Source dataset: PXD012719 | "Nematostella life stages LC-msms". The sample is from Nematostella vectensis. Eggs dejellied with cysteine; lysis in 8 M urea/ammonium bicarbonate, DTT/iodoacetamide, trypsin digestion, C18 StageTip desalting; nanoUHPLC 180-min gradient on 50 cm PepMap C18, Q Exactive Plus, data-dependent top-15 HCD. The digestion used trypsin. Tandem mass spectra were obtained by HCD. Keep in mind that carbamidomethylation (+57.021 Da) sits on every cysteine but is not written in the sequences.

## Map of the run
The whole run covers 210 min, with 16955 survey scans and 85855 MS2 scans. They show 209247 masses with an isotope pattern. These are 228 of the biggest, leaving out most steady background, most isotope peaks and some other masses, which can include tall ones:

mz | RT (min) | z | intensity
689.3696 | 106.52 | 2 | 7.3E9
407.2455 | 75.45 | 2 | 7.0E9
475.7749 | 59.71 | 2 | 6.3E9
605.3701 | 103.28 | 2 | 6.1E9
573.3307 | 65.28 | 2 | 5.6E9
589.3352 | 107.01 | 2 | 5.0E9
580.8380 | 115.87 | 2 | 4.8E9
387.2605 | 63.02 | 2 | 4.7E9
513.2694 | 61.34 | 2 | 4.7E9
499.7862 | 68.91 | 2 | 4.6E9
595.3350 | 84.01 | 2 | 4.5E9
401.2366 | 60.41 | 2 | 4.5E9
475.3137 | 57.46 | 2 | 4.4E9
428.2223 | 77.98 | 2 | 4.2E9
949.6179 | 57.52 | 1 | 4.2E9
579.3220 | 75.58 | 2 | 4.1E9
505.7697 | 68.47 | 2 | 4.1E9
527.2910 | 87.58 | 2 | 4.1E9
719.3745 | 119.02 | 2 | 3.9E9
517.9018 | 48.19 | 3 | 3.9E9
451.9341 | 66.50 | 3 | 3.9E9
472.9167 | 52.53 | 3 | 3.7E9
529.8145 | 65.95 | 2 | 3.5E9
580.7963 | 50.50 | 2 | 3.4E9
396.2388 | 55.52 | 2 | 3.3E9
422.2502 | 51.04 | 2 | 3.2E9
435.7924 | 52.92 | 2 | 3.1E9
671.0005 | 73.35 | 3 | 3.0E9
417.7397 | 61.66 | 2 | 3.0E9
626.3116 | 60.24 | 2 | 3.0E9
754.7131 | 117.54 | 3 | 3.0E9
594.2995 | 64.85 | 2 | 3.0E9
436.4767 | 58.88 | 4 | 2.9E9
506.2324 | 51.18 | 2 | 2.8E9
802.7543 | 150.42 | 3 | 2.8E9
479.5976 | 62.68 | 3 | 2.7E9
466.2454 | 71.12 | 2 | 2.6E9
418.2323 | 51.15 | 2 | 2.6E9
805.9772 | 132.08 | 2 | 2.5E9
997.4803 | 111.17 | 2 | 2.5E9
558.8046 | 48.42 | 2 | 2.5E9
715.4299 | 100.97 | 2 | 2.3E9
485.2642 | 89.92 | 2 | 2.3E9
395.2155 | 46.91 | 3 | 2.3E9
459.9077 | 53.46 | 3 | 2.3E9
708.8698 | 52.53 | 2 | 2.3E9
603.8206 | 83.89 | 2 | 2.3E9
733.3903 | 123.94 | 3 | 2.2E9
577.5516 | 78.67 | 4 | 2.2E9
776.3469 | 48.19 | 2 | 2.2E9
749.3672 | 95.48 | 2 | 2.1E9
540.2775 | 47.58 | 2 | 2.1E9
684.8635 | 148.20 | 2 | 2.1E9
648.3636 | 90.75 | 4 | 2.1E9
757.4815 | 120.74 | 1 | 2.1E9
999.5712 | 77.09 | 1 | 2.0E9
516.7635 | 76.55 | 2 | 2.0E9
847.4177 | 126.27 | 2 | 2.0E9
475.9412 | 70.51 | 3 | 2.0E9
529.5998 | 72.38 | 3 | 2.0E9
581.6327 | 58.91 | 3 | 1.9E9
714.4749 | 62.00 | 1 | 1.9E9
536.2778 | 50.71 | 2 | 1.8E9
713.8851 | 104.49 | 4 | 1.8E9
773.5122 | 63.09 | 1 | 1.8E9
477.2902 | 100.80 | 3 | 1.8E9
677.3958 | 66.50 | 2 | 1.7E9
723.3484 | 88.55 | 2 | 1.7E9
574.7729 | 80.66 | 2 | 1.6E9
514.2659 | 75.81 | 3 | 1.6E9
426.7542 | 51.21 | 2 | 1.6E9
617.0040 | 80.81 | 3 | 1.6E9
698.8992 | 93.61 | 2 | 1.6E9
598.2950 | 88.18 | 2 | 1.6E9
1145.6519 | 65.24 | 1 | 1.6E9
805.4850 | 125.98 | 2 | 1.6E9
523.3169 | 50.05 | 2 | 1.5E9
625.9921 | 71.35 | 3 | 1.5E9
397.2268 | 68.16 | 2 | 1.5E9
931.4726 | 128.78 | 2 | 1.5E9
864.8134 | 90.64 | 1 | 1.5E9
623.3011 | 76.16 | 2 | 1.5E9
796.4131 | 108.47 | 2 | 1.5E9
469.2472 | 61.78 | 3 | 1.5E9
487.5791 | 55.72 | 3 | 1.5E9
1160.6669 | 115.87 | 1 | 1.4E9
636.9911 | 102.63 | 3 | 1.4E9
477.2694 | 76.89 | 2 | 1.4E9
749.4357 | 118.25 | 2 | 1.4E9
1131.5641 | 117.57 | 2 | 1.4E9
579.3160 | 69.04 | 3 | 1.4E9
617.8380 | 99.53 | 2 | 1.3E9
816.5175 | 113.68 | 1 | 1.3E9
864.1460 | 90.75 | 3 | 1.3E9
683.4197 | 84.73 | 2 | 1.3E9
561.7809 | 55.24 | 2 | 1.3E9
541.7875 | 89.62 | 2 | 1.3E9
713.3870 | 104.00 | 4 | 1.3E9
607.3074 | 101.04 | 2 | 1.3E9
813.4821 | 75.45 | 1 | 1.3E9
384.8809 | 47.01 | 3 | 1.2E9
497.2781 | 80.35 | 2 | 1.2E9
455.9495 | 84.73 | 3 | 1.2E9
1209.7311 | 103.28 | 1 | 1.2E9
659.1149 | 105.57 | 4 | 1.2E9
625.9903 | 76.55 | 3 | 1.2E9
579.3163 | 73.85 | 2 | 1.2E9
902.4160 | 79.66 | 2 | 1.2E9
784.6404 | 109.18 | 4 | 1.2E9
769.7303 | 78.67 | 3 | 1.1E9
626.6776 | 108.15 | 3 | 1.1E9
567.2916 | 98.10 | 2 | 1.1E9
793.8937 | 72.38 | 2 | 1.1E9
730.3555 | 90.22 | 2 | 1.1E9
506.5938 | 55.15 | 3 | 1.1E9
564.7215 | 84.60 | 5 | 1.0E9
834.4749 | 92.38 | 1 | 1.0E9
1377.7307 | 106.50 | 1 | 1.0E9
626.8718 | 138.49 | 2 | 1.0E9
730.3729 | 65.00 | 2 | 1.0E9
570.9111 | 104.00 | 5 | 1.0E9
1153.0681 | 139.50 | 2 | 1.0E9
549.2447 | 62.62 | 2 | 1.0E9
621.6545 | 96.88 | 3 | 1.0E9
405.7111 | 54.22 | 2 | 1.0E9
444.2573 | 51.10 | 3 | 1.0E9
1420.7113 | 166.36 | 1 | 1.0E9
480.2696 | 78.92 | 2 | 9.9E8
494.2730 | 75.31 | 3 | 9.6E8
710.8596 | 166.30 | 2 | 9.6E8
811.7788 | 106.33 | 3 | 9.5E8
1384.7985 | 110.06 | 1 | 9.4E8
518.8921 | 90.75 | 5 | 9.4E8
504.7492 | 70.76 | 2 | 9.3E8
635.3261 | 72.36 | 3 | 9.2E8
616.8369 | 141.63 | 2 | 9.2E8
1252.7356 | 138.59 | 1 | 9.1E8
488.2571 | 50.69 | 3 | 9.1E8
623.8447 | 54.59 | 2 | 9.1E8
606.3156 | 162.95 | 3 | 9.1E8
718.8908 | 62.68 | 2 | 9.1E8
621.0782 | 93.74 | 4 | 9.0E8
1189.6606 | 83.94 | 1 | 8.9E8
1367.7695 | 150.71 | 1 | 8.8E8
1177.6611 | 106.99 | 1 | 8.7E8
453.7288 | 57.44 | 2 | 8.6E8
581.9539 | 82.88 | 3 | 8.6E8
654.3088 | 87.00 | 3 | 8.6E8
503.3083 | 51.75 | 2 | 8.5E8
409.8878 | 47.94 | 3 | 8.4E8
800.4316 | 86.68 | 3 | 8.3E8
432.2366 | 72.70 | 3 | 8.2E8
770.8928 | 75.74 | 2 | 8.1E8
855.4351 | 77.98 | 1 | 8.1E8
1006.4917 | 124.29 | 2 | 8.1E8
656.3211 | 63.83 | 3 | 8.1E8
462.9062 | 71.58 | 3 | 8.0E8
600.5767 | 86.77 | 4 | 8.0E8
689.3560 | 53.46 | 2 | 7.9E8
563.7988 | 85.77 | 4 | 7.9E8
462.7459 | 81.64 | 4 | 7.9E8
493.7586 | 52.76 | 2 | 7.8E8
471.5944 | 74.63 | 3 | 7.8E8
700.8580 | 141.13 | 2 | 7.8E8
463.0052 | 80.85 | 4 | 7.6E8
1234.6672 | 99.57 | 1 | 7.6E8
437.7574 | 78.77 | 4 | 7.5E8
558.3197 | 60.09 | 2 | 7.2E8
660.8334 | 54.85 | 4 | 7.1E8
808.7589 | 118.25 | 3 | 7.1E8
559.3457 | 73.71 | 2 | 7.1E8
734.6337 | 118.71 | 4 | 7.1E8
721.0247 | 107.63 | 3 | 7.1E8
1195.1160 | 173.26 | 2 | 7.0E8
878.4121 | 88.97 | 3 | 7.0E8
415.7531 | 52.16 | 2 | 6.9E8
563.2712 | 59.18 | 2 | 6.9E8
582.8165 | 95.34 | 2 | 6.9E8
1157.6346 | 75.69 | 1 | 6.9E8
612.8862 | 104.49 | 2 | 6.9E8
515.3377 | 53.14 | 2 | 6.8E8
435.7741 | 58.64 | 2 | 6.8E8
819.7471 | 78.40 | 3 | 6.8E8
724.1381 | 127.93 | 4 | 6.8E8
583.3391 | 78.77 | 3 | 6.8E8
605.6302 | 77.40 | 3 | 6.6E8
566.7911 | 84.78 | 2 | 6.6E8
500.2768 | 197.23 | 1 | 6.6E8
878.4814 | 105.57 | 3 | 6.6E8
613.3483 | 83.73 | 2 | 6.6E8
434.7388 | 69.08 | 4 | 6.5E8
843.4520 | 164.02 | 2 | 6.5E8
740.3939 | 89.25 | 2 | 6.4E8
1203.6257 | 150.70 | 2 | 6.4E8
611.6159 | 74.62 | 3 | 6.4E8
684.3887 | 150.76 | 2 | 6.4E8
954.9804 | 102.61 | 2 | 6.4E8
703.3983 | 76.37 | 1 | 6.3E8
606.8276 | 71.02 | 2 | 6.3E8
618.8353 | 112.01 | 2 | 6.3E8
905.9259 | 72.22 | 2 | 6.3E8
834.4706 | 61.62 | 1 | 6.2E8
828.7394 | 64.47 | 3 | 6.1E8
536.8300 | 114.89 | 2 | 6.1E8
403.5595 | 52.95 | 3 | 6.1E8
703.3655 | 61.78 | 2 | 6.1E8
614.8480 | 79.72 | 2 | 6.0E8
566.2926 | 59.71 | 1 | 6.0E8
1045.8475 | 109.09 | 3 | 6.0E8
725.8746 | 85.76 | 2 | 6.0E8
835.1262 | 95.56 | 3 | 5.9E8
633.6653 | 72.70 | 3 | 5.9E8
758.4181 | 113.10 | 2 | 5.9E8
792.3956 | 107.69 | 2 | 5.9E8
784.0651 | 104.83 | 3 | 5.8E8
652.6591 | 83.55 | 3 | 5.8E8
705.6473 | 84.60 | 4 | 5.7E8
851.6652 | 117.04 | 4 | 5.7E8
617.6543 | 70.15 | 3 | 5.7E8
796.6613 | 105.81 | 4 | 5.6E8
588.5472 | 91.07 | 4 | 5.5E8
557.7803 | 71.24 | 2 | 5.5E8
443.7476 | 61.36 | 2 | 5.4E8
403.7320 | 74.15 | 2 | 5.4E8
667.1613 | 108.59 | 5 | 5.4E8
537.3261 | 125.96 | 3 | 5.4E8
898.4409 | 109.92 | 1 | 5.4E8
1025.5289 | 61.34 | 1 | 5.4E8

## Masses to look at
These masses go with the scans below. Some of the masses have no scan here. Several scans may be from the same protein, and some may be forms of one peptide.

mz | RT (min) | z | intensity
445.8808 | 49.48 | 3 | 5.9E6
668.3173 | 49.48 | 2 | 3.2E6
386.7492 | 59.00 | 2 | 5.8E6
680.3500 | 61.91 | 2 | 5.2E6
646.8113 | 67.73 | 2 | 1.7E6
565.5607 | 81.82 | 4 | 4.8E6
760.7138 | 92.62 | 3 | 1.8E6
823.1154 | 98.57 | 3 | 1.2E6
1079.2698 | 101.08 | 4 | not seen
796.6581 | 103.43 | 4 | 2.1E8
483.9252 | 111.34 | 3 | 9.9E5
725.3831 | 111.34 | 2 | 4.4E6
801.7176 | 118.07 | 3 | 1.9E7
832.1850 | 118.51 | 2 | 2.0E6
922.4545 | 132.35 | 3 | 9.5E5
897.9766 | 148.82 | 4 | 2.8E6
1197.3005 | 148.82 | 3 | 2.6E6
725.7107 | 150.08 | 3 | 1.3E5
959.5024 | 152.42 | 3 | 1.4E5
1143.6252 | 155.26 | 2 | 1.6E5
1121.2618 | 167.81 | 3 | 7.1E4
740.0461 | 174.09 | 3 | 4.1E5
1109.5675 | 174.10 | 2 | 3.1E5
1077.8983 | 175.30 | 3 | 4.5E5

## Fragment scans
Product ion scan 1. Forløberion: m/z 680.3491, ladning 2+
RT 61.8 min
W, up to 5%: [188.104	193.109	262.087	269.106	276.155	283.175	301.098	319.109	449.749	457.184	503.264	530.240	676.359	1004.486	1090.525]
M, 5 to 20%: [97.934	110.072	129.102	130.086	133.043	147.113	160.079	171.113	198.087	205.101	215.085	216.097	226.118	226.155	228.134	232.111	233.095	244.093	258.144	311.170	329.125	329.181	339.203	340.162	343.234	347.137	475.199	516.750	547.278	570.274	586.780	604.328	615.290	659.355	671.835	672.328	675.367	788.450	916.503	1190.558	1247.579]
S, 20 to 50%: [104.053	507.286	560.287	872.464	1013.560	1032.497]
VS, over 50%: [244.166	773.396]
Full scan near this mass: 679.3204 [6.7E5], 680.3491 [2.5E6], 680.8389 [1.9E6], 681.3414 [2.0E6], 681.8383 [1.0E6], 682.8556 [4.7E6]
Peptide matches:
1) MTNPQLANTLEK	almost certain
Identified fragments: 1013.56 y9; 507.29 y9^2+; 104.05 imm. M; 675.37 y6; 788.45 y7; 129.10 y1-18; 147.11 y1; 233.10 b2; 329.13 b3-18; 215.09 b2-18; 205.10 a2; 604.33 y5; 671.84 precursor-17^2+; 339.20 int PQL; 329.18 y6-18^2+; 258.14 y2-18; 916.50 y8; 130.09 y1-17; 347.14 b3; 340.16 int NPQ; 276.16 y2; 449.75 y8-18^2+

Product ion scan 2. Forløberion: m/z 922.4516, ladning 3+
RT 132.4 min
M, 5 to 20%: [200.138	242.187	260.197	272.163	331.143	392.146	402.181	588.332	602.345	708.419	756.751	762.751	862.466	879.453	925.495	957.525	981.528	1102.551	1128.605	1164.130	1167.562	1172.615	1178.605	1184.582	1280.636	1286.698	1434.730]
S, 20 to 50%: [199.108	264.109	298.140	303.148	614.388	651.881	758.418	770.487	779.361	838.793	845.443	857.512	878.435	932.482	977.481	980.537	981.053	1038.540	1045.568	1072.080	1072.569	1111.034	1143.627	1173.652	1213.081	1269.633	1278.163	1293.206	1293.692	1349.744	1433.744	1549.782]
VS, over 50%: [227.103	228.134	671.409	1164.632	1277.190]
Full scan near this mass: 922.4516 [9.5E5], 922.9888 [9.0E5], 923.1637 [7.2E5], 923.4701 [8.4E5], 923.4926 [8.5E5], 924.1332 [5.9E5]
Peptide matches:
1) INLGFGDDLNCIFNDDNAEKLVLR	highly likely
Identified fragments: 228.13 b2; 1213.08 y21^2+; 1433.74 y12; 1111.03 y19^2+; 1269.63 y22^2+; 200.14 a2; 1184.58 y20^2+; 1172.62 y10

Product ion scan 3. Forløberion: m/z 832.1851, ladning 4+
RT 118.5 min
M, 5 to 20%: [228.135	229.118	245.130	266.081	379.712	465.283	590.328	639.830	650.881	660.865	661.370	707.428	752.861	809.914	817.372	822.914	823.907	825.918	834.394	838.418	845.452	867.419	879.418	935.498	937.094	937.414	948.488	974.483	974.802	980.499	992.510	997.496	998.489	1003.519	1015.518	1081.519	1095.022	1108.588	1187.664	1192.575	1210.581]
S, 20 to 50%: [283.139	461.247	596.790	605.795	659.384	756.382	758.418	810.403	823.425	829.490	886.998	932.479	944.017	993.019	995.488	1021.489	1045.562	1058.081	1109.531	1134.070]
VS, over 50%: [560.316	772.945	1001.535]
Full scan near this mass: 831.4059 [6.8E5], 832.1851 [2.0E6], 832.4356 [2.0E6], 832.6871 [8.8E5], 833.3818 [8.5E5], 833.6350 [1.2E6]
Peptide matches: no confident match

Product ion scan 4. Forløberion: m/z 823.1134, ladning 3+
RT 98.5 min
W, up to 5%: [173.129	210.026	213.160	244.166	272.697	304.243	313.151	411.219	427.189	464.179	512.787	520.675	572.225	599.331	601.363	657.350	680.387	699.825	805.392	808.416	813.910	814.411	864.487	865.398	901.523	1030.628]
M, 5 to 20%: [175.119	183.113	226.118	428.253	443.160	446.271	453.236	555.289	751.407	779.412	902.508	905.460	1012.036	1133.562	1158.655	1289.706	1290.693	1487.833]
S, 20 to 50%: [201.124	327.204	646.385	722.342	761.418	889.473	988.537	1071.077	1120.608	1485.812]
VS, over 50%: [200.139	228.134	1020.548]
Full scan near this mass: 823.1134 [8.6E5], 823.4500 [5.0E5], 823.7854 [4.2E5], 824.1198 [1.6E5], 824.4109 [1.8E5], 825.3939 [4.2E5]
Peptide matches:
1) NIVTPQSNKPVMGIVQDSLTAVR	almost certain
Identified fragments: 200.14 a2; 228.13 b2; 1020.55 y19^2+; 1485.81 y14; 889.47 y8; 1071.08 y20^2+; 1120.61 y21^2+; 327.20 b3; 988.54 y9; 761.42 y7; 646.39 y6; 201.12 int VT; 175.12 y1; 428.25 b4; 555.29 int PQSNK; 1158.66 y11; 226.12 int PQ; 1289.71 y12; 1012.04 y19-17^2+; 446.27 y4; 183.11 int VT-18; 313.15 int PQS; 173.13 int VT-28; 864.49 y16^2+; 213.16 int IV; 411.22 b4-17

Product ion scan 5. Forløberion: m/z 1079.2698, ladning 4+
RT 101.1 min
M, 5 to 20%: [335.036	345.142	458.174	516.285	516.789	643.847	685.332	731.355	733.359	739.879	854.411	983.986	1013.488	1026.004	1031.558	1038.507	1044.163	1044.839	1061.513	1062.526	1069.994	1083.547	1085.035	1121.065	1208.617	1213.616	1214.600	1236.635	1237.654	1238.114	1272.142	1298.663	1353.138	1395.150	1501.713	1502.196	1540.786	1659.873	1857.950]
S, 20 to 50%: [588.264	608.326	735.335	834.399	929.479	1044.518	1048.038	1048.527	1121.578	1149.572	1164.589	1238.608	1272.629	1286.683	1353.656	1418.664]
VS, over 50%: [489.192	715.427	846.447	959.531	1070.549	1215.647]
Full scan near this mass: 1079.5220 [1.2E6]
Peptide matches:
1) YRSPATGIIYNNQMDDFSTPGQPNGFGVAPSPSNYIRPGK	highly likely
Identified fragments: 1070.55 y21^2+; 1215.65 y11; 959.53 b9; 846.45 b8; 929.48 y18^2+; 1286.68 y12; 1164.59 y23^2+; 608.33 y11^2+; 1418.66 y27^2+; 1238.61 y24^2+ isotope; 733.36 b7; 1121.07 y22^2+; 1857.95 y18; 643.85 y12^2+; 1031.56 y9; 516.79 y9^2+ isotope; 1236.64 b11; 1353.14 y26^2+; 516.29 y9^2+; 1238.11 y24^2+; 739.88 b13^2+; 731.36 b13-17^2+; 1038.51 y39^4+

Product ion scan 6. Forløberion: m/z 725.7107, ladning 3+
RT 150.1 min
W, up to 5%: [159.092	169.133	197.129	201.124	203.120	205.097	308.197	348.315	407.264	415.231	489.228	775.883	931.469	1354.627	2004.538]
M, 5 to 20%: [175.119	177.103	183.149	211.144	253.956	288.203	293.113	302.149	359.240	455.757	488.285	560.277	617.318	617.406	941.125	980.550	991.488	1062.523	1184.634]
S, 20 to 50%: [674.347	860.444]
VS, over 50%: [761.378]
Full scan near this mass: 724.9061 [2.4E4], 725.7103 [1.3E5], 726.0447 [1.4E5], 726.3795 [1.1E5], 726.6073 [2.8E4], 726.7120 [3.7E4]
Peptide matches:
1) GFPLPLPVYEAMVSGEEALR	almost certain
Identified fragments: 761.38 y7; 674.35 y6; 860.44 y8; 183.15 int PL-28; 302.15 b3; 991.49 y9; 211.14 int PL; 175.12 y1; 177.10 a2; 488.29 y4; 359.24 y3; 293.11 int YE; 1062.52 y10; 617.41 int PLPLPV; 1184.63 b11; 617.32 y5; 288.20 y2; 1354.63 y12; 407.26 int PLPV; 197.13 int PV; 415.23 b4; 775.88 y14^2+; 205.10 b2; 308.20 int PLP; 169.13 int PV-28

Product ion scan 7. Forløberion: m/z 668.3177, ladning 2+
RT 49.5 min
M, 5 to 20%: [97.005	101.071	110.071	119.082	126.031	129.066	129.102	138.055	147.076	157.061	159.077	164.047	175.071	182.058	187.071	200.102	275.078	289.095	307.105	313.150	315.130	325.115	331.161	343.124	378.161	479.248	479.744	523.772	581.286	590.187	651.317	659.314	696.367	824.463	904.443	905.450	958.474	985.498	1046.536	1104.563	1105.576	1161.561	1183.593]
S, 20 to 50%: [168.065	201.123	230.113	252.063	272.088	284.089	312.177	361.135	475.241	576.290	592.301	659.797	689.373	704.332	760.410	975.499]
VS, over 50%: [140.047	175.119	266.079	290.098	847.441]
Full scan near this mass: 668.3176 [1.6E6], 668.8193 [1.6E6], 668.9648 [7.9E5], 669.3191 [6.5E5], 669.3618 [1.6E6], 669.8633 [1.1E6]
Peptide matches:
1) SSDAQSALTYHR	almost certain
Identified fragments: 847.44 y7; 290.10 b3; 175.12 y1; 576.29 y4; 689.37 y5; 760.41 y6; 975.50 y8; 272.09 b3-18; 361.14 b4; 312.18 y2; 475.24 y3; 175.07 b2; 147.08 a2; 523.77 y9^2+; 479.74 y8-17^2+; 101.07 imm. Q; 187.07 int DA; 1046.54 y9; 479.25 y8-18^2+; 200.10 int AQ; 110.07 imm. H; 581.29 y10^2+; 157.06 b2-18; 1161.56 y10; 659.31 precursor-18^2+; 159.08 int SA; 958.47 y8-17; 315.13 int DAQ; 343.12 b4-18

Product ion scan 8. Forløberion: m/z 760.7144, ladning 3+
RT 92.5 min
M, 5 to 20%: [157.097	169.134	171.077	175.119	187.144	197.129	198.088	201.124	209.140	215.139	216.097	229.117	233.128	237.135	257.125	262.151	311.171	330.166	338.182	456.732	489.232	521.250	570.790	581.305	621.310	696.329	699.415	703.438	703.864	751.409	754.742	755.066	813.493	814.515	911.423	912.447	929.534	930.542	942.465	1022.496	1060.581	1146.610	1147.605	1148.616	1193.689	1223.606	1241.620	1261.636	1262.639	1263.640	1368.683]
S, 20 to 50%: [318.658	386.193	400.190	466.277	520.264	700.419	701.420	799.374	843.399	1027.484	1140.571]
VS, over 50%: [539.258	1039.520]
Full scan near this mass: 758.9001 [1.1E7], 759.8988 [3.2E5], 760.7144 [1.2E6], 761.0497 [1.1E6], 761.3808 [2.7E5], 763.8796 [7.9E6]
Peptide matches:
1) HVTSNPYIDLTPVFDDYRK	almost certain
Identified fragments: 1039.52 y8; 539.26 b5; 1027.48 b9; 520.26 y8^2+; 1140.57 b10; 799.37 b7; 466.28 y3; 843.40 y6; 318.66 b6^2+; 400.19 b7^2+; 237.14 b2; 209.14 a2; 169.13 int PV-28; 1368.68 y11; 197.13 int PV; 456.73 b8^2+; 489.23 int PYID; 581.31 y4; 621.31 b11^2+; 942.47 y7; 338.18 b3; 521.25 b5-18; 229.12 int ID; 570.79 b10^2+; 215.14 int LT; 1241.62 b11; 330.17 int DLT; 187.14 int LT-28; 201.12 int VT; 696.33 y5; 1022.50 y17^2+; 1223.61 b11-18

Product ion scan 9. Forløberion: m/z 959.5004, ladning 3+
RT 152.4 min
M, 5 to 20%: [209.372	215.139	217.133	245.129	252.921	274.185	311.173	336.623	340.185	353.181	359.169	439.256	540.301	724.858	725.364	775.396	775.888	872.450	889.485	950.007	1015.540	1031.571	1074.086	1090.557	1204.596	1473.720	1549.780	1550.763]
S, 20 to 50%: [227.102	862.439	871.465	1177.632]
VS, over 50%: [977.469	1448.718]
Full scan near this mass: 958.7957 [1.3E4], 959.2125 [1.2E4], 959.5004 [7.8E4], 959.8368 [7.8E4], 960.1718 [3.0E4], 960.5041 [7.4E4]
Peptide matches:
1) TIAQNLTFPEIVTPFNIDSMQELVR	highly likely
Identified fragments: 1448.72 y12; 977.47 y8; 862.44 y7; 227.10 int PE; 871.47 b8-18; 359.17 int PFN; 775.40 y13^2+; 725.36 y12^2+ isotope; 1549.78 y13; 889.49 b8; 1204.60 y10; 540.30 int PEIVT; 1090.56 y9; 245.13 int FP; 724.86 y12^2+; 872.45 b8-17; 340.19 int PEI; 215.14 b2; 274.19 y2; 439.26 int PEIV; 217.13 int FP-28

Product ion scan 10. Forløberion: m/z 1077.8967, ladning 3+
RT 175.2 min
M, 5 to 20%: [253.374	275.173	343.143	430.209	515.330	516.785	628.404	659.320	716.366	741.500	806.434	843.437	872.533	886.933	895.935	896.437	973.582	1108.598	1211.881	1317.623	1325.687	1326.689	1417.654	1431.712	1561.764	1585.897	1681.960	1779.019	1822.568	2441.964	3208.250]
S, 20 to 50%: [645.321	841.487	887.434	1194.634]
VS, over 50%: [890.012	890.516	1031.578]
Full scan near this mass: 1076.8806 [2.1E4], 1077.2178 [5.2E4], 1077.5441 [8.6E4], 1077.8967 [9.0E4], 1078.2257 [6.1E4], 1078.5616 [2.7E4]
Peptide matches:
1) ALASDVGDLNMYTTPPPSSGAVITMILNILR at M+1	about even
2) ALASDVGDLN[+0.9840]MYTTPPPSSGAVITMILNILR	less likely
Either deamidation, or the instrument picked a heavier isotope.
Identified fragments (first sequence): 890.52 y17^2+ isotope; 890.01 y17^2+; 841.49 y16^2+; 973.58 y8; 515.33 y4; 741.50 y6; 872.53 y7; 1779.02 y17; 1681.96 y16; 628.40 y5

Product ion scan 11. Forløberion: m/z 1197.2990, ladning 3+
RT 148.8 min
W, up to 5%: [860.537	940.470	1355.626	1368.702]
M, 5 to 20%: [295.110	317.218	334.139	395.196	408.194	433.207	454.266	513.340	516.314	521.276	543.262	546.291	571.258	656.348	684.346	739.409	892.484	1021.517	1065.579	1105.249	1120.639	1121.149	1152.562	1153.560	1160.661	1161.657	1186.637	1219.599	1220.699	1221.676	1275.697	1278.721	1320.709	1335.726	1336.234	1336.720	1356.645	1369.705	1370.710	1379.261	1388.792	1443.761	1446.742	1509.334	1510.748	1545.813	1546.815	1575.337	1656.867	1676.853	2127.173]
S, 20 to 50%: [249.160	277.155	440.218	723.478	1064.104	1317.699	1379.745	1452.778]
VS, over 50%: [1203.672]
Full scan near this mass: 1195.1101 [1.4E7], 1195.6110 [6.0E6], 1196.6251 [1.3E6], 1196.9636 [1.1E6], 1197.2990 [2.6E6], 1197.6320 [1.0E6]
Peptide matches:
1) YLYMIFSDDSLLPLDKWVINTEAHPLPVIGK at M+2	almost certain
Identified fragments: 440.22 b3; 1452.78 y26^2+; 277.16 b2; 1064.10 y19^2+; 249.16 a2; 723.48 y7; 513.34 y5; 1379.26 y25^2+; 1509.33 y27^2+; 1121.15 y20^2+ isotope; 571.26 b4; 1336.23 y24^2+ isotope; 295.11 int YM; 408.19 int LYM; 1388.79 y13; 1275.70 y12; 2127.17 y19; 1161.66 y11; 684.35 b5; 454.27 int PLDK; 1443.76 y26-18^2+; 1120.64 y20^2+; 543.26 a4; 317.22 y3; 1335.73 y24^2+; 521.28 int LYMI; 656.35 a5; 739.41 int PLDKWV; 1220.70 y22^2+; 860.54 y8

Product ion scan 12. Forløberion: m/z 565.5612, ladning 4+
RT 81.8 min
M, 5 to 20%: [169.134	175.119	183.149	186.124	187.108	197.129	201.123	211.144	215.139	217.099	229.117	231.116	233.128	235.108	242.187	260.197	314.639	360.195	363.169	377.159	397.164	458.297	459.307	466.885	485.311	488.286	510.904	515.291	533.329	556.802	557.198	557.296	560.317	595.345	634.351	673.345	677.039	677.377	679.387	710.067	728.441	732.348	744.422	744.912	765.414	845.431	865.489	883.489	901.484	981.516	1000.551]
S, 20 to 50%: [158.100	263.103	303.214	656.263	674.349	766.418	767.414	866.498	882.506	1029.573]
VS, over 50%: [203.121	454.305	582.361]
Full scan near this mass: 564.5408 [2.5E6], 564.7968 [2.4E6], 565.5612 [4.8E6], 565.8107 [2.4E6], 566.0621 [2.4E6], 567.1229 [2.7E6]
Peptide matches:
1) MVENGIKPVYVFDGKPPQLK	highly likely
Identified fragments: 582.36 y5; 203.12 a2; 882.51 y8; 1029.57 y9; 260.20 y2; 231.12 b2; 515.29 y9^2+; 488.29 int KPVY; 744.42 y13^2+; 677.38 y18^3+ isotope; 360.20 int PVY; 485.31 y4; 557.30 b10-18^2+; 710.07 y19^3+; 677.04 y18^3+; 242.19 y2-18

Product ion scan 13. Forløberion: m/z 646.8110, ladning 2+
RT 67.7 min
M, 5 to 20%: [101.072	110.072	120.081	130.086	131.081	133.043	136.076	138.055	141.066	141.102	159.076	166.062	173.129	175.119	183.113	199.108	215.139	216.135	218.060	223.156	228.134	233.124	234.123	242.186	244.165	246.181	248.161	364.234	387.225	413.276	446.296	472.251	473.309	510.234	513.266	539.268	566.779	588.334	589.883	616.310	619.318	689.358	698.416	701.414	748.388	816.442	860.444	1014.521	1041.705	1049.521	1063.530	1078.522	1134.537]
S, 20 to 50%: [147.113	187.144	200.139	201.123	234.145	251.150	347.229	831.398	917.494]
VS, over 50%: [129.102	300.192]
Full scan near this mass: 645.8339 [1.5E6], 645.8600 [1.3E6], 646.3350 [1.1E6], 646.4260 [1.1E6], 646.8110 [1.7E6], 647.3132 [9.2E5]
Peptide matches:
1) ASGCTDLDNIVK	almost certain
Identified fragments: 129.10 y1-18; 147.11 y1; 917.49 y8; 133.04 imm. C(cam); 816.44 y7; 130.09 y1-17; 159.08 b2; 246.18 y2; 131.08 a2; 1134.54 y10; 588.33 y5; 701.41 y6; 473.31 y4; 141.07 b2-18; 539.27 y9^2+

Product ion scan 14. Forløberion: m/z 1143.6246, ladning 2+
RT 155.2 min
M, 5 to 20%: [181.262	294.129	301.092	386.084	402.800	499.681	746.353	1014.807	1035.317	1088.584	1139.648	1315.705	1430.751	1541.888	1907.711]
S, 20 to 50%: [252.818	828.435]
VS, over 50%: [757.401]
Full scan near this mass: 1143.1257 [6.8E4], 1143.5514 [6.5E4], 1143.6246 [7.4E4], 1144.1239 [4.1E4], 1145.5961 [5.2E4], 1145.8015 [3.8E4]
Peptide matches:
1) ADTATGNILLNIFLAPGMPISR at M+1	about even
Identified fragments: 757.40 y7; 828.44 y8; 1315.71 y12; 1541.89 y14; 1088.58 y10

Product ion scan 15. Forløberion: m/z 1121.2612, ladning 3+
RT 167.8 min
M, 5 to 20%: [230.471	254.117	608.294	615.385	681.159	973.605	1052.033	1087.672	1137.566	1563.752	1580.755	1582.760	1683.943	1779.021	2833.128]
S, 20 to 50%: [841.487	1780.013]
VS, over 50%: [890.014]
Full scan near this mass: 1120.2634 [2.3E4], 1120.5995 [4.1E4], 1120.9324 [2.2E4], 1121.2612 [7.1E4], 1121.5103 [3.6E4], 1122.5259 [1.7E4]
Peptide matches:
1) KALASDVGDLNMYTTPPPSSGAVITMILNILR at M+3	about even
2) KALASDVGDLN[+0.9840]MYTTPPPSSGAVITMILNILR at M+2	less likely
Either deamidation, or the instrument picked a heavier isotope.
Identified fragments (first sequence): 890.01 y17^2+; 841.49 y16^2+; 1780.01 y17 isotope; 1580.76 b15; 1563.75 b15-17; 1779.02 y17; 608.29 b12^2+

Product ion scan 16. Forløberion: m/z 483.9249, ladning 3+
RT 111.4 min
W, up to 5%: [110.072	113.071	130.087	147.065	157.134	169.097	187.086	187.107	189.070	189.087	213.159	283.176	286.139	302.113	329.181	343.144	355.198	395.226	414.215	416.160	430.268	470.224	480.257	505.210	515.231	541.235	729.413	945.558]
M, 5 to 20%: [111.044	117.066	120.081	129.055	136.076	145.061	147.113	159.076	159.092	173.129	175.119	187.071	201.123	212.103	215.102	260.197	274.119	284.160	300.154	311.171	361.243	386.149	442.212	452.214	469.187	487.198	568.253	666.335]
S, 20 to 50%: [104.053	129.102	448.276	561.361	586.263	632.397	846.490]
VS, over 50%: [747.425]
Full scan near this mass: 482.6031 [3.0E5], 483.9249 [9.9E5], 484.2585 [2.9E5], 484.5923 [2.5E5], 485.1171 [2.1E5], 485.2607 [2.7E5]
Peptide matches:
1) GSMGATVVDALSTLK	almost certain
Identified fragments: 747.43 y7; 448.28 y4; 104.05 imm. M; 632.40 y6; 561.36 y5; 129.10 y1-18; 846.49 y8; 586.26 b7-18; 215.10 int VD; 260.20 y2; 487.20 b6-18; 159.08 int DA-28; 147.11 y1; 173.13 int TV-28; 361.24 y3; 117.07 a2; 187.07 int DA; 145.06 b2; 201.12 int TV; 300.15 int DAL; 386.15 b5-18; 505.21 b6; 187.11 int VD-28; 729.41 y7-18; 329.18 int GATV; 189.09 int ST; 189.07 int MG; 130.09 y1-17; 945.56 y9; 430.27 y4-18; 286.14 int VDA

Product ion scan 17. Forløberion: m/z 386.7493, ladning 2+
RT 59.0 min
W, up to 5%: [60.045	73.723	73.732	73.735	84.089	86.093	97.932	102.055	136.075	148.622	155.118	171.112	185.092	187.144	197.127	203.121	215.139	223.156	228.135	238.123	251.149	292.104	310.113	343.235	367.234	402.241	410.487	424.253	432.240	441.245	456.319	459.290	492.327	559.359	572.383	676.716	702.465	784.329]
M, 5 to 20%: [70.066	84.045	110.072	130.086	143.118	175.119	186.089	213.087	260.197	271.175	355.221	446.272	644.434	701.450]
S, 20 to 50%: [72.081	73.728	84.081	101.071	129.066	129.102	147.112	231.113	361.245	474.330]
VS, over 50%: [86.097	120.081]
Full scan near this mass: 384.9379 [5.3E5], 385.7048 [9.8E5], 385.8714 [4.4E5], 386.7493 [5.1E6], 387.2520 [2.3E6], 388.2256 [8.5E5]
Peptide matches:
1) AGGIITLK	almost certain
Identified fragments: 86.10 imm. L/I; 129.07 b2; 147.11 y1; 101.07 a2; 129.10 y1-18; 361.25 y3; 84.08 imm. K-17; 474.33 y4; 130.09 y1-17; 143.12 int GI-28; 260.20 y2; 701.45 y7; 644.43 y6; 186.09 b3; 343.24 y3-18; 187.14 int IT-28; 228.14 int GGI; 215.14 int IT; 171.11 int GI; 197.13 int IT-18; 456.32 y4-18

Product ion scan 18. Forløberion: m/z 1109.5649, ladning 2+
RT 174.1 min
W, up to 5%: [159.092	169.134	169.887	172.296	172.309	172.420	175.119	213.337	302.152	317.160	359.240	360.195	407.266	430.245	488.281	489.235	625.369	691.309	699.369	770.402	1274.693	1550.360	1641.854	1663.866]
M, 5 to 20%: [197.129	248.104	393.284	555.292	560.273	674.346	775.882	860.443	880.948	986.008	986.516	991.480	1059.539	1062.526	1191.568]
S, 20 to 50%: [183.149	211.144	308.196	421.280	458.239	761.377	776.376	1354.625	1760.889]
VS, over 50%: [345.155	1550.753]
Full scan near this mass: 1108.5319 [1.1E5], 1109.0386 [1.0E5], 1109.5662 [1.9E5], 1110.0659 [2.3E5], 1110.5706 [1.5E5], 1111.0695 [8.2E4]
Relative to scan 6, this peptide measures about 43.00 Da heavier. Shared peaks include that scan's y4, y6, y7, y8, y9, y10, y12 and y14^2+. Moved by the same mass: scan 6's b2 to 248.10, b3 to 345.16, b4 to 458.24.
Peptide matches:
1) [+43.0058]-GFPLPLPVYEAMVSGEEALR	highly likely
Identified fragments: 1550.75 y14; 345.16 b3; 183.15 int PL-28; 1760.89 y16; 211.14 int PL; 761.38 y7; 1354.63 y12; 458.24 b4; 421.28 int PLPL; 308.20 int PLP; 775.88 y14^2+; 248.10 b2; 880.95 y16^2+; 674.35 y6; 860.44 y8; 1062.53 y10; 991.48 y9; 986.52 y18^2+ isotope; 1191.57 y11; 555.29 b5; 197.13 int PV; 560.27 int PVYEA; 1059.54 y19^2+; 986.01 y18^2+; 430.25 a4; 175.12 y1; 407.27 int PLPV; 488.28 y4; 169.13 int PV-28; 691.31 int PVYEAM; 489.24 int PVYE; 302.15 int AMV; 359.24 y3; 317.16 a3; 699.37 int PLPVYE

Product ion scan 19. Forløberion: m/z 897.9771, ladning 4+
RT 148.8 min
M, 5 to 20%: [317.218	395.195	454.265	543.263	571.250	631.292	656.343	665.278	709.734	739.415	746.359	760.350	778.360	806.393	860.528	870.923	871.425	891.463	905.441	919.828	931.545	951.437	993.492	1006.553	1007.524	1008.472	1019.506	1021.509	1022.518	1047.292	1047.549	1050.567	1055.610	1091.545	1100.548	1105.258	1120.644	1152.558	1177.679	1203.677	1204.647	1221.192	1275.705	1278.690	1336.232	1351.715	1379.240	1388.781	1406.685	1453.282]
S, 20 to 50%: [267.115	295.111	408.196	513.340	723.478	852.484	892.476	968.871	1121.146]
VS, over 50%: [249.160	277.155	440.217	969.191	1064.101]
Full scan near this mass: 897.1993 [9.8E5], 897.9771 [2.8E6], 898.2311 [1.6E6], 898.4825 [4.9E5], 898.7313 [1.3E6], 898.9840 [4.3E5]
Peptide matches:
1) YLYMIFSDDSLLPLDKWVINTEAHPLPVIGK at M+1	highly likely
Identified fragments: 249.16 a2; 1064.10 y19^2+; 277.16 b2; 440.22 b3; 723.48 y7; 295.11 int YM; 1121.15 y20^2+ isotope; 408.20 int LYM; 267.12 int YM-28; 513.34 y5; 968.87 y26^3+; 852.48 y23^3+; 1120.64 y20^2+; 1388.78 y13; 1275.71 y12; 317.22 y3; 1006.55 y27^3+; 1379.24 y25^2+; 1091.55 b18-18^2+; 919.83 y25^3+; 571.25 b4; 543.26 a4; 709.73 y19^3+; 739.42 int PLDKWV; 860.53 y8; 1100.55 b18^2+; 454.27 int PLDK

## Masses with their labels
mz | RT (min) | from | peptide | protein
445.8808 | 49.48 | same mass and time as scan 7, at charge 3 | SSDAQSALTYHR | Gamma-glutamyltransferase (A7SBB1)
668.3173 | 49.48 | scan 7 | SSDAQSALTYHR | Gamma-glutamyltransferase (A7SBB1)
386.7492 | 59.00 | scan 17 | AGGIITLK | Gamma-glutamyltransferase (A7SBB1)
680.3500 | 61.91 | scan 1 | MTNPQLANTLEK | Gamma-glutamyltransferase (A7SBB1)
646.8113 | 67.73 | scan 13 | ASGCTDLDNIVK | Carboxylic ester hydrolase (A7RN08)
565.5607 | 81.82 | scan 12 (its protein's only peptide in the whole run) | MVENGIKPVYVFDGKPPQLK | FEN1 (rests on one peptide)
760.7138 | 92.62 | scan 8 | HVTSNPYIDLTPVFDDYRK | RanBD1 domain-containing protein (A7SQ74)
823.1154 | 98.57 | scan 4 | NIVTPQSNKPVMGIVQDSLTAVR | DNA-directed RNA polymerase subunit (A7S8F9)
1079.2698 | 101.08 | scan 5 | YRSPATGIIYNNQMDDFSTPGQPNGFGVAPSPSNYIRPGK | Gamma-glutamyltransferase (A7SBB1)
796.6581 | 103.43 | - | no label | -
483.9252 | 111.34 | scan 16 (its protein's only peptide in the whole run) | GSMGATVVDALSTLK | alpha-1,2-Mannosidase (A7SBV5) (rests on one peptide)
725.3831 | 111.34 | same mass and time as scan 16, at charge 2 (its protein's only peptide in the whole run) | GSMGATVVDALSTLK | alpha-1,2-Mannosidase (A7SBV5) (rests on one peptide)
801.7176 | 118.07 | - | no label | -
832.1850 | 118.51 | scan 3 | no label | -
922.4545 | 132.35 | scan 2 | INLGFGDDLNCIFNDDNAEKLVLR | DNA-directed RNA polymerase subunit (A7S8F9)
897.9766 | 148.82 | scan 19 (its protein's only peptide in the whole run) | YLYMIFSDDSLLPLDKWVINTEAHPLPVIGK at M+1 | alpha-1,2-Mannosidase (A7SBV5) (rests on one peptide)
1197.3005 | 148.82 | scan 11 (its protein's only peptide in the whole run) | YLYMIFSDDSLLPLDKWVINTEAHPLPVIGK at M+2 | alpha-1,2-Mannosidase (A7SBV5) (rests on one peptide)
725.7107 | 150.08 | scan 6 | GFPLPLPVYEAMVSGEEALR | Gamma-glutamyltransferase (A7SBB1)
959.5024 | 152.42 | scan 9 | TIAQNLTFPEIVTPFNIDSMQELVR | DNA-directed RNA polymerase subunit (A7S8F9)
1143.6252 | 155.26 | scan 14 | ADTATGNILLNIFLAPGMPISR at M+1 (uncertain) | RanBD1 domain-containing protein (A7SQ74), if the peptide is right
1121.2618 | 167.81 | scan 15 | KALASDVGDLNMYTTPPPSSGAVITMILNILR at M+3 (only a guess) | Gamma-glutamyltransferase (A7SBB1), if the peptide is right
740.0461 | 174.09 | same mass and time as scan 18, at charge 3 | [+43.0058]-GFPLPLPVYEAMVSGEEALR | Gamma-glutamyltransferase (A7SBB1)
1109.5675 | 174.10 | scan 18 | [+43.0058]-GFPLPLPVYEAMVSGEEALR | Gamma-glutamyltransferase (A7SBB1)
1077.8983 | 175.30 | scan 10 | ALASDVGDLNMYTTPPPSSGAVITMILNILR at M+1 (uncertain) | Gamma-glutamyltransferase (A7SBB1), if the peptide is right

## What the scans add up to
- Scans 1, 5, 6, 7, 17 and 18: 5 peptides of Gamma-glutamyltransferase (NEMVEDRAFT_v1g112072, A7SBB1). These scans cover residues 125-144, 166-177, 201-208, 260-271 and 370-409 of its 539 residues. Scans 10 and 15 may belong here too.
- Scans 2, 4 and 9: 3 peptides of DNA-directed RNA polymerase subunit (NEMVEDRAFT_v1g229643, A7S8F9). These scans cover residues 388-412, 529-551 and 1231-1254 of its 1929 residues.
- Scans 11, 16 and 19: 2 peptides of alpha-1,2-Mannosidase (NEMVEDRAFT_v1g112545, A7SBV5). These scans cover residues 40-54 and 417-447 of its 456 residues.